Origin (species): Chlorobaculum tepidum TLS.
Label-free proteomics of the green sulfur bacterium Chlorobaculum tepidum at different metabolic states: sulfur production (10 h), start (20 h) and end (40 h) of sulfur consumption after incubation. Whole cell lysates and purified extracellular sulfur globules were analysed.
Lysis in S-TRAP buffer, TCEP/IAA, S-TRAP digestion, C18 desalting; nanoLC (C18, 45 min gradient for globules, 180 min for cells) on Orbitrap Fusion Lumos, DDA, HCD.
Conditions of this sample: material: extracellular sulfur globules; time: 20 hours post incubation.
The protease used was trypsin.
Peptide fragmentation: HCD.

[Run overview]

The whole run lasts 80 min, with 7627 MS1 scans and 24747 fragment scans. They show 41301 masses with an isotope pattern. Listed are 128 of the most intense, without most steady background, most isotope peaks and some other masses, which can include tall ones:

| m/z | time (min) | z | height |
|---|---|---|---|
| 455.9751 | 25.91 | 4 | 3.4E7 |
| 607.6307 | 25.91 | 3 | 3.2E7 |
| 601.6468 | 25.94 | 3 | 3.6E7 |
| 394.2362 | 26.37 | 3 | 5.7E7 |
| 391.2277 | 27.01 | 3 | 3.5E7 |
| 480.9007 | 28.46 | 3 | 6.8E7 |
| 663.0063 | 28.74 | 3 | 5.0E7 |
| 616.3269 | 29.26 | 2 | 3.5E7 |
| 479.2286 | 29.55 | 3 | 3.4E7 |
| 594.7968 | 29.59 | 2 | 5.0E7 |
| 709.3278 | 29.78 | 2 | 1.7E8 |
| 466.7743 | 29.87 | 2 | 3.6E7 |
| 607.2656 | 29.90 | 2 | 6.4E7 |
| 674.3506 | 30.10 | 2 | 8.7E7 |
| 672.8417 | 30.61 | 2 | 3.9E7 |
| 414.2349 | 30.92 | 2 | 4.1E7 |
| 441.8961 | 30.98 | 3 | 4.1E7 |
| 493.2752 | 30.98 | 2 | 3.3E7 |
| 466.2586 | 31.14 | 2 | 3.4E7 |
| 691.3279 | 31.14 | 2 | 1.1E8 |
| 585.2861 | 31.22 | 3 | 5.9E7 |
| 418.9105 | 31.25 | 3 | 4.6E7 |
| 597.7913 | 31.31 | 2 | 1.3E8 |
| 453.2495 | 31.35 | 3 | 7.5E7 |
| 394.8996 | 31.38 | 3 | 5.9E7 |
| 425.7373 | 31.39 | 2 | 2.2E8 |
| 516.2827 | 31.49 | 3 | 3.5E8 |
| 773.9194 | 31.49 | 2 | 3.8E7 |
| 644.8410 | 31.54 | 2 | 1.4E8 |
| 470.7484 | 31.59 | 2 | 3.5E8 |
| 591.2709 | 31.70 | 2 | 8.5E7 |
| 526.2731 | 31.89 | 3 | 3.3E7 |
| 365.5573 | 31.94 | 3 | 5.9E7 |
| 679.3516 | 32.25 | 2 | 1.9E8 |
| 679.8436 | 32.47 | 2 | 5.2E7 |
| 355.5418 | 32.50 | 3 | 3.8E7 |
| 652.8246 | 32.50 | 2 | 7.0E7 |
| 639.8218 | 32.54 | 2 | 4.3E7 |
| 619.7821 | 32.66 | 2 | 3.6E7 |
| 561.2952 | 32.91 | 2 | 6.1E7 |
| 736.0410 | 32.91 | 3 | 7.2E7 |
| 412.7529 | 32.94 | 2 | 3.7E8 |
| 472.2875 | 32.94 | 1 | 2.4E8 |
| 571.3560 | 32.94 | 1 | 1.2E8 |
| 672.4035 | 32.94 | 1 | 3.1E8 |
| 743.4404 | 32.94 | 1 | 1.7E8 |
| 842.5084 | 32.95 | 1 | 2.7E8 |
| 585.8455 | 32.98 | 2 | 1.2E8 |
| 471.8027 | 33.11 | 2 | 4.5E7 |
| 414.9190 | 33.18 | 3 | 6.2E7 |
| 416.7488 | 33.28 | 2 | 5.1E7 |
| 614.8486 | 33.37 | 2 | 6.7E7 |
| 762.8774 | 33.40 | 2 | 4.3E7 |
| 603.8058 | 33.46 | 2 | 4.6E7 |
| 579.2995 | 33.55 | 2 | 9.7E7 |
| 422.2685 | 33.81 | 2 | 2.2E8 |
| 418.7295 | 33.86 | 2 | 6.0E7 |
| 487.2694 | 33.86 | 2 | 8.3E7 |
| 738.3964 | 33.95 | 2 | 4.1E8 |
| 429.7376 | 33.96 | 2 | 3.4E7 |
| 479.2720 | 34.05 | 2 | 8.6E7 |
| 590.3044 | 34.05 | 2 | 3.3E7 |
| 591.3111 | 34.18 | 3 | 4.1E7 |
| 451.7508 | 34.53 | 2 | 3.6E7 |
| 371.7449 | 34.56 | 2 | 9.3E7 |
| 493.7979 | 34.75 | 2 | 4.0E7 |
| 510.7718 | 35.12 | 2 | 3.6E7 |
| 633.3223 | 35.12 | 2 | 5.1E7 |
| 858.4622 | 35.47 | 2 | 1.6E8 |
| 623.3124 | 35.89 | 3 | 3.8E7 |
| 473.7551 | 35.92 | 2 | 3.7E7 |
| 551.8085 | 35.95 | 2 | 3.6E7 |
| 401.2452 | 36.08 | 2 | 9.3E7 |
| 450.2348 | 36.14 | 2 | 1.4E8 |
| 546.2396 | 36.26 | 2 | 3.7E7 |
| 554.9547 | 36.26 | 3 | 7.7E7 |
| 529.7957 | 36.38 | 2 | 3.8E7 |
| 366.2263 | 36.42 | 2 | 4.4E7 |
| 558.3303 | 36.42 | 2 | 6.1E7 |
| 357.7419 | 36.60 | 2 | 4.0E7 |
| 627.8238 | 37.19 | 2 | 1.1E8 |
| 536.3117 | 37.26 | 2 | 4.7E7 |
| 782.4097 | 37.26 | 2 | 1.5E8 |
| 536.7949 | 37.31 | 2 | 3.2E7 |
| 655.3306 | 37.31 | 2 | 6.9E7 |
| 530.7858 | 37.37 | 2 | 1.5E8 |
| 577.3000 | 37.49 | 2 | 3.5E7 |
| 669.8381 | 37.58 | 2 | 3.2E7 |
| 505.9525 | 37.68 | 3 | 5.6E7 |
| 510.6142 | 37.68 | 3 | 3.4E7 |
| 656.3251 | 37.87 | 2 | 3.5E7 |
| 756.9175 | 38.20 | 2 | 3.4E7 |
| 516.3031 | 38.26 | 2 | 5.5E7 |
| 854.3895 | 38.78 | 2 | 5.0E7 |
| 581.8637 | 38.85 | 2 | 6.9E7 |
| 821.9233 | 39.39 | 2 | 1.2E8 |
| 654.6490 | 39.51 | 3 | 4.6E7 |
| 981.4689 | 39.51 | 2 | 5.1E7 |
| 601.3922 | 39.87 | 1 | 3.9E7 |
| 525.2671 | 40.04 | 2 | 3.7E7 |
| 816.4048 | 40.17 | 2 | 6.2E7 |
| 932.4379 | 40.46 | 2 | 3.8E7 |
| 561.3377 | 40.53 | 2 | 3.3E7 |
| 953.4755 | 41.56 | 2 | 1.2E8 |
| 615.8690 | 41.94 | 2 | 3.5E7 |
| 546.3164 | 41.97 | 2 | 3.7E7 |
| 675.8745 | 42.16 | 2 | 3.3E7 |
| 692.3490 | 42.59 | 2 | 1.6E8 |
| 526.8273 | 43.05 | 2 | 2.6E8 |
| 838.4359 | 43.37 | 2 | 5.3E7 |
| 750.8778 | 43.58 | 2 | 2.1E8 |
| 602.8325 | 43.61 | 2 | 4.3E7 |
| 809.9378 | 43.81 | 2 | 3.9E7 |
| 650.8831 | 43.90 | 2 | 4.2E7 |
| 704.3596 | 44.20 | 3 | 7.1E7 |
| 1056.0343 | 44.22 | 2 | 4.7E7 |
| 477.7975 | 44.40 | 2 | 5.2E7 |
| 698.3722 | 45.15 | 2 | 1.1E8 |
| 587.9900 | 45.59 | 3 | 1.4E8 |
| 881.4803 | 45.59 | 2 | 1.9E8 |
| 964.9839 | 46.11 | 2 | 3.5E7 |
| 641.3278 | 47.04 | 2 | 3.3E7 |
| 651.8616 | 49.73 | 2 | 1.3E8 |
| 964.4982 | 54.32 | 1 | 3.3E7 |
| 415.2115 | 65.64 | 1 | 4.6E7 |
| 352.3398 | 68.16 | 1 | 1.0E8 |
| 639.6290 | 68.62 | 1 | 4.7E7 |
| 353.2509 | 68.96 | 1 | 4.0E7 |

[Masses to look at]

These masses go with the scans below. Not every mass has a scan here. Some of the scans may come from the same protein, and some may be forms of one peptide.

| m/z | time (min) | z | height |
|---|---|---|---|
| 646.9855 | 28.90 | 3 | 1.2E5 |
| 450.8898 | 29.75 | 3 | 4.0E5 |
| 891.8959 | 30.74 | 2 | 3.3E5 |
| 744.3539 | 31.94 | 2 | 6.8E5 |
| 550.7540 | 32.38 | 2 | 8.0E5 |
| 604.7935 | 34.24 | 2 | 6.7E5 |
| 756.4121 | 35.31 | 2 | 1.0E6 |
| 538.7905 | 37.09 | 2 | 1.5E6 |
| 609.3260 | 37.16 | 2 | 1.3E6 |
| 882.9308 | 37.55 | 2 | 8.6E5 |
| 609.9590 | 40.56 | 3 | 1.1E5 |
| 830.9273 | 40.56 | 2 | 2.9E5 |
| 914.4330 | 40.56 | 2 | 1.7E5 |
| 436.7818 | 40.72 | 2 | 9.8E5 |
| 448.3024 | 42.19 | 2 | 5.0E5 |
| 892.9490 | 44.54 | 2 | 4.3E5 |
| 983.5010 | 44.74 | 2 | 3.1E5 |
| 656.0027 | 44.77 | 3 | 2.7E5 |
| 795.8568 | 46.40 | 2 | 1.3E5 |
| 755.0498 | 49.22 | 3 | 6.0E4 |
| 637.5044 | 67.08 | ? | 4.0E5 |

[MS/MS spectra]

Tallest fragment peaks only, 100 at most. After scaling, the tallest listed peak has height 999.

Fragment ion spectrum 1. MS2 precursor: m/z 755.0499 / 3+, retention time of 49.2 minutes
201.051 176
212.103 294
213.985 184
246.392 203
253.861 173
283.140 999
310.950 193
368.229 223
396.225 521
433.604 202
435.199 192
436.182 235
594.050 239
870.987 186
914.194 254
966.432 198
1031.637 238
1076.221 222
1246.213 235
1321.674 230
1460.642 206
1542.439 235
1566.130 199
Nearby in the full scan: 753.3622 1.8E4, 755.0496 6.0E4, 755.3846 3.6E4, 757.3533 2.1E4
Assignment: no confident match

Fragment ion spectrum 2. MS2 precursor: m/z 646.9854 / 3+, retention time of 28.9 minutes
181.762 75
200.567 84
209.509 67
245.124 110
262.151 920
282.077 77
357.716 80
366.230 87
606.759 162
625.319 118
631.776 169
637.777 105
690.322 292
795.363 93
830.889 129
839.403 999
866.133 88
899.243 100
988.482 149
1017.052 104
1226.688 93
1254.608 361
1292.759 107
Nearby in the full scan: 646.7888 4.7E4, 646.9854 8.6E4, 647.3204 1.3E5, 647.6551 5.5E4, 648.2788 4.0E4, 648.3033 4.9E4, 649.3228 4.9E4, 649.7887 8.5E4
Assignment: RYSAPDVAQRPYSADSR (confidence 90%)
Protein: Receptor, putative (CT0423, Q8KFA4)
Matched peaks:
- 245.124: y2-NH3
- 262.151: y2
- 625.319: y11 2+
- 690.322: b6
- 795.363: y7
- 830.889: b15-NH3 2+
- 839.403: b15 2+
- 988.482: b9

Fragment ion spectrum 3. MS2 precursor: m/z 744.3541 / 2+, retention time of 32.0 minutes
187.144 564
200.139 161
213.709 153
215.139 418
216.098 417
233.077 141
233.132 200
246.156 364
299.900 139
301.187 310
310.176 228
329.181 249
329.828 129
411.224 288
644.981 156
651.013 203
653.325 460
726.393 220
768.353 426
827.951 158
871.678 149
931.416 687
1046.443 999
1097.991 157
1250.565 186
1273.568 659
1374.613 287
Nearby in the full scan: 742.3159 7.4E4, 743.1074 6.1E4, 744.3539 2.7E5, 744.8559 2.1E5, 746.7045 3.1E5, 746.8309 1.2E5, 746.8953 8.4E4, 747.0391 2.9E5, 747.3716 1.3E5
Assignment: ITGGLDYDNQTYK (confidence 99%)
Protein: Receptor, putative (CT0423, Q8KFA4)
Matched peaks:
- 187.144: a2
- 215.139: b2
- 216.098: internal TGG
- 301.187: a4
- 310.176: y2
- 329.181: b4
- 411.224: y3
- 653.325: y5
- 768.353: y6
- 931.416: y7
- 1046.443: y8
- 1273.568: y11
- 1374.613: y12

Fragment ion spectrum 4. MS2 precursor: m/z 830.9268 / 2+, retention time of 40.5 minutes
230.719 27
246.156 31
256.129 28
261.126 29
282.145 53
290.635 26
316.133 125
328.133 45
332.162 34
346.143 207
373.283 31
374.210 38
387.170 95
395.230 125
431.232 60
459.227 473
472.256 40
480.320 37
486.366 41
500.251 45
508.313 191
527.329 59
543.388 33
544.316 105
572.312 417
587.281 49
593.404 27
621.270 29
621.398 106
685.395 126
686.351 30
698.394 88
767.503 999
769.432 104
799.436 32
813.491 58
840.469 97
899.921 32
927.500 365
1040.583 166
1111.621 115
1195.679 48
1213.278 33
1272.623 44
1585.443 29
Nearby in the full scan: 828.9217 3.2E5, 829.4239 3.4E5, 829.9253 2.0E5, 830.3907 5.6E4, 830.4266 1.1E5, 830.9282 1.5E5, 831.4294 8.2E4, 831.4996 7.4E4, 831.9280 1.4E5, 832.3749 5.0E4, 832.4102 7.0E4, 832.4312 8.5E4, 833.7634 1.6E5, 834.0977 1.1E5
Assignment: FSPAM[Oxidation]AISAAGNPALAR (confidence 99%)
Protein: beta-N-acetylhexosaminidase (nagA, Q8KAN2)
Matched peaks:
- 246.156: y2
- 256.129: internal SPA
- 316.133: internal PAM[Oxidation]
- 332.162: b3
- 387.170: internal PAM[Oxidation]A
- 500.251: internal PAM[Oxidation]AI
- 527.329: y5
- 587.281: internal PAM[Oxidation]AIS
- 621.270: b6
- 698.394: y7
- 769.432: y8
- 840.469: y9
- 927.500: y10
- 1040.583: y11
- 1111.621: y12

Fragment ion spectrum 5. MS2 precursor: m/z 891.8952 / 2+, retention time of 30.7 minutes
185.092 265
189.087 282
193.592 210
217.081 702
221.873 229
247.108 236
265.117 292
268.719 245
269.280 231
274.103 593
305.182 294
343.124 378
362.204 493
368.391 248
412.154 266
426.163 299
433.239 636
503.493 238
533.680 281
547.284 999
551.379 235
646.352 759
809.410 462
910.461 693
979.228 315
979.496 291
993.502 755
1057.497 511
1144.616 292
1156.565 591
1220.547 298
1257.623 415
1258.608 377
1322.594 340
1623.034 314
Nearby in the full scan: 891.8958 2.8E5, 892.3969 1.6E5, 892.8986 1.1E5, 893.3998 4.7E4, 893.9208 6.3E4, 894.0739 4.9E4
Assignment: TDGSTTYM[Oxidation]TYVNAGSAK (confidence 99%)
Protein: Receptor, putative (CT0423, Q8KFA4)
Matched peaks:
- 189.087: a2
- 217.081: b2
- 247.108: internal TY-H2O
- 265.117: internal TY
- 274.103: b3
- 305.182: y3
- 343.124: b4-H2O
- 362.204: y4
- 412.154: internal TYM[Oxidation]
- 433.239: y5
- 547.284: y6
- 646.352: y7
- 809.410: y8
- 910.461: y9
- 993.502: y10-CH4SO
- 1057.497: y10
- 1156.565: y11-CH4SO

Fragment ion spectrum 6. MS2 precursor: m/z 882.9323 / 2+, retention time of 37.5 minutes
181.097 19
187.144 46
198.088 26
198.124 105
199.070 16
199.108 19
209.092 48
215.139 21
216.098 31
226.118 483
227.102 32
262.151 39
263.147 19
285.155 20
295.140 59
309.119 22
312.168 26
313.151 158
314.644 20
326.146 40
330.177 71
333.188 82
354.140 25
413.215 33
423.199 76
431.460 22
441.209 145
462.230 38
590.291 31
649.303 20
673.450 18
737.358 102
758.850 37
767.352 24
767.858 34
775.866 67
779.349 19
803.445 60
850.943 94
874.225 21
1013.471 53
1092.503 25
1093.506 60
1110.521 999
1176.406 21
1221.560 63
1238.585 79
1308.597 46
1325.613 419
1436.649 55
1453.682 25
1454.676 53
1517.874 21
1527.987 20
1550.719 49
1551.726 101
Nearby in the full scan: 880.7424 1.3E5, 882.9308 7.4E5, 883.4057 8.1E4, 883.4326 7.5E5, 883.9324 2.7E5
Assignment: LTPQSQPEFFQEASR (confidence 99%)
Protein: beta-N-acetylhexosaminidase (nagA, Q8KAN2)
Matched peaks:
- 181.097: internal TP-H2O
- 187.144: a2
- 198.088: internal QS-H2O
- 198.124: internal PQ-CO
- 199.108: internal TP
- 209.092: internal PE-H2O
- 215.139: b2
- 216.098: internal QS
- 226.118: internal PQ
- 227.102: internal PE
- 262.151: y2
- 295.140: internal PQS-H2O
- 313.151: internal PQS
- 333.188: y3
- 441.209: internal PQSQ
- 462.230: y4
- 590.291: y5
- 737.358: y6
- 767.352: y13-NH3 2+
- 767.858: y13-NH3 2+ isotope
- 775.866: y13 2+
- 1013.471: y8
- 1092.503: y9-H2O
- 1093.506: y9-NH3
- 1110.521: y9
- 1221.560: y10-NH3
- 1238.585: y10
- 1308.597: y11-NH3
- 1325.613: y11
- 1436.649: y12-NH3
- 1453.682: y12
- 1550.719: y13

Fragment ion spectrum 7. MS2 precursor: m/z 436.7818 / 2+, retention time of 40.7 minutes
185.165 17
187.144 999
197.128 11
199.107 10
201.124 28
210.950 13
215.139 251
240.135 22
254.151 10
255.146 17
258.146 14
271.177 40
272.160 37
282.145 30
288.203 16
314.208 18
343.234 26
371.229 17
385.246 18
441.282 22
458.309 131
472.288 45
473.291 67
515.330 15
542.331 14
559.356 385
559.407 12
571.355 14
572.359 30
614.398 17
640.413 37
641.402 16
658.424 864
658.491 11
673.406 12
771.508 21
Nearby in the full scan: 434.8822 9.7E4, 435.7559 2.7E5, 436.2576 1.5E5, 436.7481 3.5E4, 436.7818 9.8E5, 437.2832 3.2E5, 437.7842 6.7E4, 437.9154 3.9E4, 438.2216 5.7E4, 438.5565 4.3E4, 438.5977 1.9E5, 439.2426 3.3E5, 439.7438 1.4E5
Assignment: TIVTGLLR (confidence 99%)
Protein: beta-N-acetylhexosaminidase (nagA, Q8KAN2)
Matched peaks:
- 187.144: a2
- 197.128: b2-H2O
- 201.124: internal VT
- 215.139: b2
- 240.135: internal VTG-H2O
- 254.151: internal TGL-H2O
- 258.146: internal VTG
- 271.177: y2-NH3
- 272.160: internal TGL
- 288.203: y2
- 314.208: b3
- 371.229: internal IVTG
- 385.246: internal TGLL
- 441.282: y4-NH3
- 458.309: y4
- 542.331: y5-NH3
- 559.356: y5
- 640.413: y6-H2O
- 641.402: y6-NH3
- 658.424: y6
- 771.508: y7

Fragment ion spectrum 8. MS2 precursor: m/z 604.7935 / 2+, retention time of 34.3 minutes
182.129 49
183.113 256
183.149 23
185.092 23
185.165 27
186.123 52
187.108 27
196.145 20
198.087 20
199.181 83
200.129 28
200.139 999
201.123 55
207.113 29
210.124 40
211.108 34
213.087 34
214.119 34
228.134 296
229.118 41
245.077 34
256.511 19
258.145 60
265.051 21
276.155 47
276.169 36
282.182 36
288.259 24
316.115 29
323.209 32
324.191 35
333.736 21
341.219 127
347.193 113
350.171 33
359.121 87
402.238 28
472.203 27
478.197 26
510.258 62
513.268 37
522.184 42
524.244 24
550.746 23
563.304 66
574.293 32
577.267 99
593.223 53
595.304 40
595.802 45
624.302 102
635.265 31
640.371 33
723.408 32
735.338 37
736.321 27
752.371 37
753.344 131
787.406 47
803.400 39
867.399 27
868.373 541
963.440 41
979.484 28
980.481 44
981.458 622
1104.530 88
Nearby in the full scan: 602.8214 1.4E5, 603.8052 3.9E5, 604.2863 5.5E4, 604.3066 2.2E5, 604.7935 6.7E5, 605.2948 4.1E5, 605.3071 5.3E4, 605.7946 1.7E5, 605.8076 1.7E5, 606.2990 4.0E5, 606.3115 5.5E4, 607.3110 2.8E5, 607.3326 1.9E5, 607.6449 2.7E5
Assignment: NLLDENYAEK (confidence 99%)
Protein: Receptor, putative (CT0423, Q8KFA4)
Matched peaks:
- 200.139: a2
- 201.123: internal LD-CO
- 210.124: b2-H2O
- 211.108: b2-NH3
- 228.134: b2
- 229.118: internal LD
- 245.077: internal DE
- 258.145: y2-H2O
- 276.155: y2
- 323.209: b3-H2O
- 324.191: b3-NH3
- 341.219: b3
- 347.193: y3
- 359.121: internal DEN
- 472.203: internal LDEN
- 478.197: internal ENYA
- 510.258: y4
- 522.184: internal DENY
- 624.302: y5
- 735.338: y6-H2O
- 736.321: y6-NH3
- 753.344: y6
- 868.373: y7
- 963.440: y8-H2O
- 981.458: y8

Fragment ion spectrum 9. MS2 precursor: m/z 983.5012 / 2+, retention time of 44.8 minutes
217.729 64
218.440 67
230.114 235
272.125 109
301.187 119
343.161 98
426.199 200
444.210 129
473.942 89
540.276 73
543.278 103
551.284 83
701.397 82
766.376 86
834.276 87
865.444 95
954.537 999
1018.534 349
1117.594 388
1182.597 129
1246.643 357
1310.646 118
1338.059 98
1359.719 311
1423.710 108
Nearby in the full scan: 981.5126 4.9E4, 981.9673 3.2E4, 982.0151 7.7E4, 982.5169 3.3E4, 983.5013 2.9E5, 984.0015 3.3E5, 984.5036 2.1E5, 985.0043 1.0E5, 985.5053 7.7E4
Assignment: TAGVDVIEYPGVLSGVSM[Oxidation]R (confidence 90%)
Protein: Receptor, putative (CT0423, Q8KFA4)
Matched peaks:
- 230.114: b3
- 272.125: internal GVD
- 343.161: internal AGVD
- 426.199: b5-H2O
- 444.210: b5
- 543.278: b6
- 701.397: y7-CH4SO
- 954.537: y10-CH4SO
- 1018.534: y10
- 1117.594: y11-CH4SO
- 1246.643: y12-CH4SO
- 1310.646: y12

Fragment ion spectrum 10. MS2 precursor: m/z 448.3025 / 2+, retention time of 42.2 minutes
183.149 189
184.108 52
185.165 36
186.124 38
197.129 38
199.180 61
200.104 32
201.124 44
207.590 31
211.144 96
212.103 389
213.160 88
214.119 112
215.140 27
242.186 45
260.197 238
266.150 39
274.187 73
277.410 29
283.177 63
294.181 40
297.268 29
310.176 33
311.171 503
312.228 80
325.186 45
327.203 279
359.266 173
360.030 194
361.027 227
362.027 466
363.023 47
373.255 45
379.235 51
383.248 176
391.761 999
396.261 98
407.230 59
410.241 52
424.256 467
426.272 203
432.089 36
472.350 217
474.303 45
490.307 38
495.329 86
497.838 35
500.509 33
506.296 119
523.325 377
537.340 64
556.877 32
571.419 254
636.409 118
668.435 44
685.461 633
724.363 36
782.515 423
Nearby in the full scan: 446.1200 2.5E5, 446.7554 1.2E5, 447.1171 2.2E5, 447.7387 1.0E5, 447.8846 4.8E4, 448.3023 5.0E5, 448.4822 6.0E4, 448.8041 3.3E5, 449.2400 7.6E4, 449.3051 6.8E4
Assignment: LPNVLVIK (confidence 99%)
Protein: Receptor, putative (CT0423, Q8KFA4)
Matched peaks:
- 183.149: a2
- 184.108: internal PN-CO
- 185.165: internal VL-CO
- 186.124: internal NV-CO
- 211.144: b2
- 212.103: internal PN
- 213.160: internal VL
- 214.119: internal NV
- 242.186: y2-H2O
- 260.197: y2
- 311.171: internal PNV
- 312.228: internal VLV
- 325.186: b3
- 327.203: internal NVL
- 359.266: y3
- 383.248: y7-NH3 2+
- 391.761: y7 2+
- 396.261: a4
- 407.230: b4-NH3
- 424.256: b4
- 426.272: internal NVLV
- 472.350: y4
- 523.325: internal PNVLV
- 537.340: b5
- 571.419: y5
- 636.409: b6
- 668.435: y6-NH3
- 685.461: y6
- 782.515: y7

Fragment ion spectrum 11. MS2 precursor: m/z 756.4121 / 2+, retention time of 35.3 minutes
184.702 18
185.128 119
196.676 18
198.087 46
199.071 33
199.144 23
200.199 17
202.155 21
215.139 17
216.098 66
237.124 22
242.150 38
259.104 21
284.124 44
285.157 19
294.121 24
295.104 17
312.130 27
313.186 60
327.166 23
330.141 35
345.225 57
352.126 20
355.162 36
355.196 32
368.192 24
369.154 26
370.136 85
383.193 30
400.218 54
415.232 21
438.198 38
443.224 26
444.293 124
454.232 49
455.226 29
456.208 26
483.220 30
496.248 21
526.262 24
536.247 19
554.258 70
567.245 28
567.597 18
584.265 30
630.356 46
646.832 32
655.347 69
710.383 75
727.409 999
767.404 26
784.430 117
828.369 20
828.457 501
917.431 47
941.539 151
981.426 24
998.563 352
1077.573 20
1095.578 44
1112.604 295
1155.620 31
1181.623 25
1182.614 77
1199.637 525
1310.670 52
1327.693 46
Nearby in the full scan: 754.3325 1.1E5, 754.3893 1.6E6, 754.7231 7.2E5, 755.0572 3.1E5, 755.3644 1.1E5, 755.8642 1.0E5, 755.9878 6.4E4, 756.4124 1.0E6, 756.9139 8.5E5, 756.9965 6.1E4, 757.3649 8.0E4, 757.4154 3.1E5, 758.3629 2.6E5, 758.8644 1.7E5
Assignment: ALQSNGLTPGEVAVR (confidence 99%)
Protein: beta-N-acetylhexosaminidase (nagA, Q8KAN2)
Matched peaks:
- 185.128: b2
- 198.087: internal QS-H2O
- 215.139: internal LT
- 216.098: internal QS
- 242.150: internal LQ
- 259.104: internal SNG
- 284.124: internal PGE
- 285.157: internal NGL
- 312.130: internal QSN-H2O
- 313.186: b3
- 330.141: internal QSN
- 345.225: y3
- 383.193: b4-NH3
- 400.218: b4
- 443.224: internal LQSN
- 444.293: y4
- 454.232: internal PGEVA
- 496.248: b5-H2O
- 554.258: b6-NH3
- 630.356: y6
- 655.347: y13-H2O 2+
- 710.383: y7-NH3
- 727.409: y7
- 767.404: b8-H2O
- 828.457: y8
- 941.539: y9
- 998.563: y10
- 1095.578: y11-NH3
- 1112.604: y11
- 1181.623: y12-H2O
- 1182.614: y12-NH3
- 1199.637: y12
- 1310.670: y13-NH3
- 1327.693: y13

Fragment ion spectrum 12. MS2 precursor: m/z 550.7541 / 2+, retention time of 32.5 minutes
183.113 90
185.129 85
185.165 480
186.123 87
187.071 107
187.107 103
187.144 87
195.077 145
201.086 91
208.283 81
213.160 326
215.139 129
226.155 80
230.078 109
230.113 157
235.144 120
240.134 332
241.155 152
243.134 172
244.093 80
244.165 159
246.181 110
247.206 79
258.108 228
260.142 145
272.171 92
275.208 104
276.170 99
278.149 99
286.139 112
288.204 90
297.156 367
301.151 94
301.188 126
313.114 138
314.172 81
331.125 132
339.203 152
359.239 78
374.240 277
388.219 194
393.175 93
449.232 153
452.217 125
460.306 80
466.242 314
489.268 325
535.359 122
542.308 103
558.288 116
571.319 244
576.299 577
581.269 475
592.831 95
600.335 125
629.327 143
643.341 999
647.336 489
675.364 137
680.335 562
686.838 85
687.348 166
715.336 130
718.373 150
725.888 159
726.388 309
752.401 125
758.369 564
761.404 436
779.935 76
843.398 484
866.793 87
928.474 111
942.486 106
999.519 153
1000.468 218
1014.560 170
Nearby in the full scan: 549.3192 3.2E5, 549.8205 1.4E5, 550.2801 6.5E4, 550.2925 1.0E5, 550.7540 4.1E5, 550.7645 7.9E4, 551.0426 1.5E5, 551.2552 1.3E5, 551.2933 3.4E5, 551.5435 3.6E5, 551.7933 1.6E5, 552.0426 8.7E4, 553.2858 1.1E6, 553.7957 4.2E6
Assignment: AGEYVDSFGR (confidence 90%)
Protein: Receptor, putative (CT0423, Q8KFA4)
Matched peaks:
- 230.113: a3
- 258.108: b3
- 466.242: y4
- 581.269: y5
- 680.335: y6
- 843.398: y7

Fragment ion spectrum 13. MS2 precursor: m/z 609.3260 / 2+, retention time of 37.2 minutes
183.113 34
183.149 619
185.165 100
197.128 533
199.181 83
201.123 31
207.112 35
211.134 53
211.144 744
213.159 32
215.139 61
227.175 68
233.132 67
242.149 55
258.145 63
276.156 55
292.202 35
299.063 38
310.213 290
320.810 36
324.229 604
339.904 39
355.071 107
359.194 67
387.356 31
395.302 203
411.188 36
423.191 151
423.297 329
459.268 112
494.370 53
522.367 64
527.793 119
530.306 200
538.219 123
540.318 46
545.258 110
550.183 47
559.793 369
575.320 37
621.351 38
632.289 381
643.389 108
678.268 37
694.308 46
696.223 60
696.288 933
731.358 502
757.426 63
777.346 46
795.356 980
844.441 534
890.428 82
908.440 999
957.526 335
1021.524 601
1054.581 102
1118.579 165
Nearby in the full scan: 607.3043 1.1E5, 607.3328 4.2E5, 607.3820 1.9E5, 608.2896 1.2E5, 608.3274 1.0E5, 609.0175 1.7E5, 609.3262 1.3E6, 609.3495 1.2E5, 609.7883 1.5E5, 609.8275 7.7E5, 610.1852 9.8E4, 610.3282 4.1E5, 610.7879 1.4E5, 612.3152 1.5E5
Assignment: VPLLVSADM[Oxidation]EK (confidence 99%)
Protein: beta-N-acetylhexosaminidase (nagA, Q8KAN2)
Matched peaks:
- 183.149: internal PL-CO
- 197.128: b2
- 199.181: internal LL-CO
- 211.144: internal PL
- 227.175: internal LL
- 258.145: y2-H2O
- 276.156: y2
- 292.202: b3-H2O
- 310.213: b3
- 324.229: internal PLL
- 359.194: y3-CH4SO
- 395.302: a4
- 423.191: y3
- 423.297: b4
- 494.370: a5
- 522.367: b5
- 527.793: y10-CH4SO 2+
- 538.219: y4
- 545.258: y5-CH4SO
- 559.793: y10 2+
- 632.289: y6-CH4SO
- 696.288: y6
- 731.358: y7-CH4SO
- 777.346: y7-H2O
- 795.356: y7
- 844.441: y8-CH4SO
- 890.428: y8-H2O
- 908.440: y8
- 957.526: y9-CH4SO
- 1021.524: y9
- 1054.581: y10-CH4SO
- 1118.579: y10
Probably mixed in: VLM[Oxidation]KPATPGTGLIAGGAVR, 3+, precursor 609.02. Ions: b2 213.159, y5 459.268, y6 530.306, y7 643.389, b7 757.426

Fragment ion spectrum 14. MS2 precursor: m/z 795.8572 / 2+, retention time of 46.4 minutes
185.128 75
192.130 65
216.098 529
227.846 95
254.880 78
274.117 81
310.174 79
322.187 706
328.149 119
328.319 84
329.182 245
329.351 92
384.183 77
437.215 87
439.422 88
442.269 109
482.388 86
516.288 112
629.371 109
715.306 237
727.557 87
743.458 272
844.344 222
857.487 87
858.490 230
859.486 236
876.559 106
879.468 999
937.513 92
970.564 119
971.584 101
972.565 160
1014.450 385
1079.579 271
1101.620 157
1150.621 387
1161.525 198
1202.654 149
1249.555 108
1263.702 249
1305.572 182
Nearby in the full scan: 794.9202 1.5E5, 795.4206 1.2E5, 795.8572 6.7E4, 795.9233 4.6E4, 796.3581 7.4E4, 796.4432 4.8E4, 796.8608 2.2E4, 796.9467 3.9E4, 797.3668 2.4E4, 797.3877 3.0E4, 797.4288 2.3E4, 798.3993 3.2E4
Assignment: DGLGSFGIEYDDFR (confidence 99%)
Protein: Receptor, putative (CT0423, Q8KFA4)
Matched peaks:
- 322.187: y2
- 437.215: y3
- 715.306: y5
- 844.344: y6
- 1014.450: y8
- 1161.525: y9
- 1305.572: y11
Probably mixed in: GFSPTEIDIIGNVAR, 2+, precursor 794.92. Ions: y5 516.288, y6 629.371, y8 857.487, y9 970.564

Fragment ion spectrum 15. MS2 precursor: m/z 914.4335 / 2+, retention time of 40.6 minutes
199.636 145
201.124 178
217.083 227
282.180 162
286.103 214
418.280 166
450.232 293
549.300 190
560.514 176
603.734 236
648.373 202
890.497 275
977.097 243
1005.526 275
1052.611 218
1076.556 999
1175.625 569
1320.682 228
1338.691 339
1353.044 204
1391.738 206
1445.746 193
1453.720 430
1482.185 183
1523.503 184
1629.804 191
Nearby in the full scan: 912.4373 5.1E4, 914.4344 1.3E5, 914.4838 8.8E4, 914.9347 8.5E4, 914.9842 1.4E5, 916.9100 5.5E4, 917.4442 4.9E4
Assignment: TDSADYVADEIVVSSTR (confidence 99%)
Protein: Receptor, putative (CT0423, Q8KFA4)
Matched peaks:
- 217.083: b2
- 286.103: b3-H2O
- 450.232: y4
- 549.300: y5
- 648.373: y6
- 890.497: y8
- 1005.526: y9
- 1076.556: y10
- 1175.625: y11
- 1320.682: y12-H2O
- 1338.691: y12
- 1453.720: y13

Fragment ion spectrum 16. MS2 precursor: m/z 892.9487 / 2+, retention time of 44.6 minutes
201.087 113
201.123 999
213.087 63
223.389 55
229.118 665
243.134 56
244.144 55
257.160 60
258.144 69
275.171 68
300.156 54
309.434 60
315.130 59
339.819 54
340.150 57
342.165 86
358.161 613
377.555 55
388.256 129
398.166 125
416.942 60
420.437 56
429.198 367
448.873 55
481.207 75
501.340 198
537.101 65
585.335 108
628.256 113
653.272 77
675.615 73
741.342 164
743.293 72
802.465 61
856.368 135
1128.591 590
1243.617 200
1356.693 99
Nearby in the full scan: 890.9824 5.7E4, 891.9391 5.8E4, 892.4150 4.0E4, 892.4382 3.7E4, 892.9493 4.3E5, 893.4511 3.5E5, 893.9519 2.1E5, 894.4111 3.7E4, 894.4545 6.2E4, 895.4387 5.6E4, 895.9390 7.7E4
Assignment: DIEALDPDNATELLQK (confidence 99%)
Protein: Receptor, putative (CT0423, Q8KFA4)
Matched peaks:
- 201.087: internal EA
- 201.123: a2
- 213.087: internal DP
- 229.118: b2
- 243.134: internal IE
- 257.160: y2-H2O
- 258.144: y2-NH3
- 275.171: y2
- 300.156: internal ALD
- 340.150: b3-H2O
- 358.161: b3
- 388.256: y3
- 398.166: internal PDNA
- 429.198: b4
- 501.340: y4
- 628.256: internal PDNATE
- 802.465: y7
- 1128.591: y10
- 1243.617: y11
- 1356.693: y12

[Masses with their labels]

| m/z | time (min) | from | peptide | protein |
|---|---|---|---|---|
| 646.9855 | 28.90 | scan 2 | RYSAPDVAQRPYSADSR | Receptor, putative (Q8KFA4) |
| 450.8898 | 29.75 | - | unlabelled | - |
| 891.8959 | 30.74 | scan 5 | TDGSTTYM[Oxidation]TYVNAGSAK | Receptor, putative (Q8KFA4) |
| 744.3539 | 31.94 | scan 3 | ITGGLDYDNQTYK | Receptor, putative (Q8KFA4) |
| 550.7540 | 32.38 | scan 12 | AGEYVDSFGR | Receptor, putative (Q8KFA4) |
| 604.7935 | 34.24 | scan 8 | NLLDENYAEK | Receptor, putative (Q8KFA4) |
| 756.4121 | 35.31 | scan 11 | ALQSNGLTPGEVAVR | nagA |
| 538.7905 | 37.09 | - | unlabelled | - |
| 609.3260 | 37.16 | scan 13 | VPLLVSADM[Oxidation]EK | nagA |
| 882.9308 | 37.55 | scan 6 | LTPQSQPEFFQEASR | nagA |
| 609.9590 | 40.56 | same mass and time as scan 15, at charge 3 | TDSADYVADEIVVSSTR | Receptor, putative (Q8KFA4) |
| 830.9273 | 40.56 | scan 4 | FSPAM[Oxidation]AISAAGNPALAR | nagA |
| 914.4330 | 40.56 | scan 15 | TDSADYVADEIVVSSTR | Receptor, putative (Q8KFA4) |
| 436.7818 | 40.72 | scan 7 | TIVTGLLR | nagA |
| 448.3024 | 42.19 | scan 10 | LPNVLVIK | Receptor, putative (Q8KFA4) |
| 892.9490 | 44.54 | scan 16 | DIEALDPDNATELLQK | Receptor, putative (Q8KFA4) |
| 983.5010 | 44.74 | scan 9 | TAGVDVIEYPGVLSGVSM[Oxidation]R | Receptor, putative (Q8KFA4) |
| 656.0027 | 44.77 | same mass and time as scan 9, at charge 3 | TAGVDVIEYPGVLSGVSM[Oxidation]R | Receptor, putative (Q8KFA4) |
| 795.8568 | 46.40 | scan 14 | DGLGSFGIEYDDFR | Receptor, putative (Q8KFA4) |
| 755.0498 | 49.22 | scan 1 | unlabelled | - |
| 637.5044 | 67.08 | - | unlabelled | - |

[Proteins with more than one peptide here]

- Scans 2, 3, 5, 8, 9, 10, 12, 14, 15 and 16: 10 peptides of Receptor, putative (CT0423, Q8KFA4). These scans cover residues 107-123, 142-176, 437-449, 452-468, 554-563, 613-629, 679-692, 718-725 and 752-761 of its 779 residues.
- Scans 4, 6, 7, 11 and 13: 5 peptides of beta-N-acetylhexosaminidase (nagA, Q8KAN2). These scans cover residues 100-110, 122-138, 272-279, 297-311 and 447-461 of its 564 residues.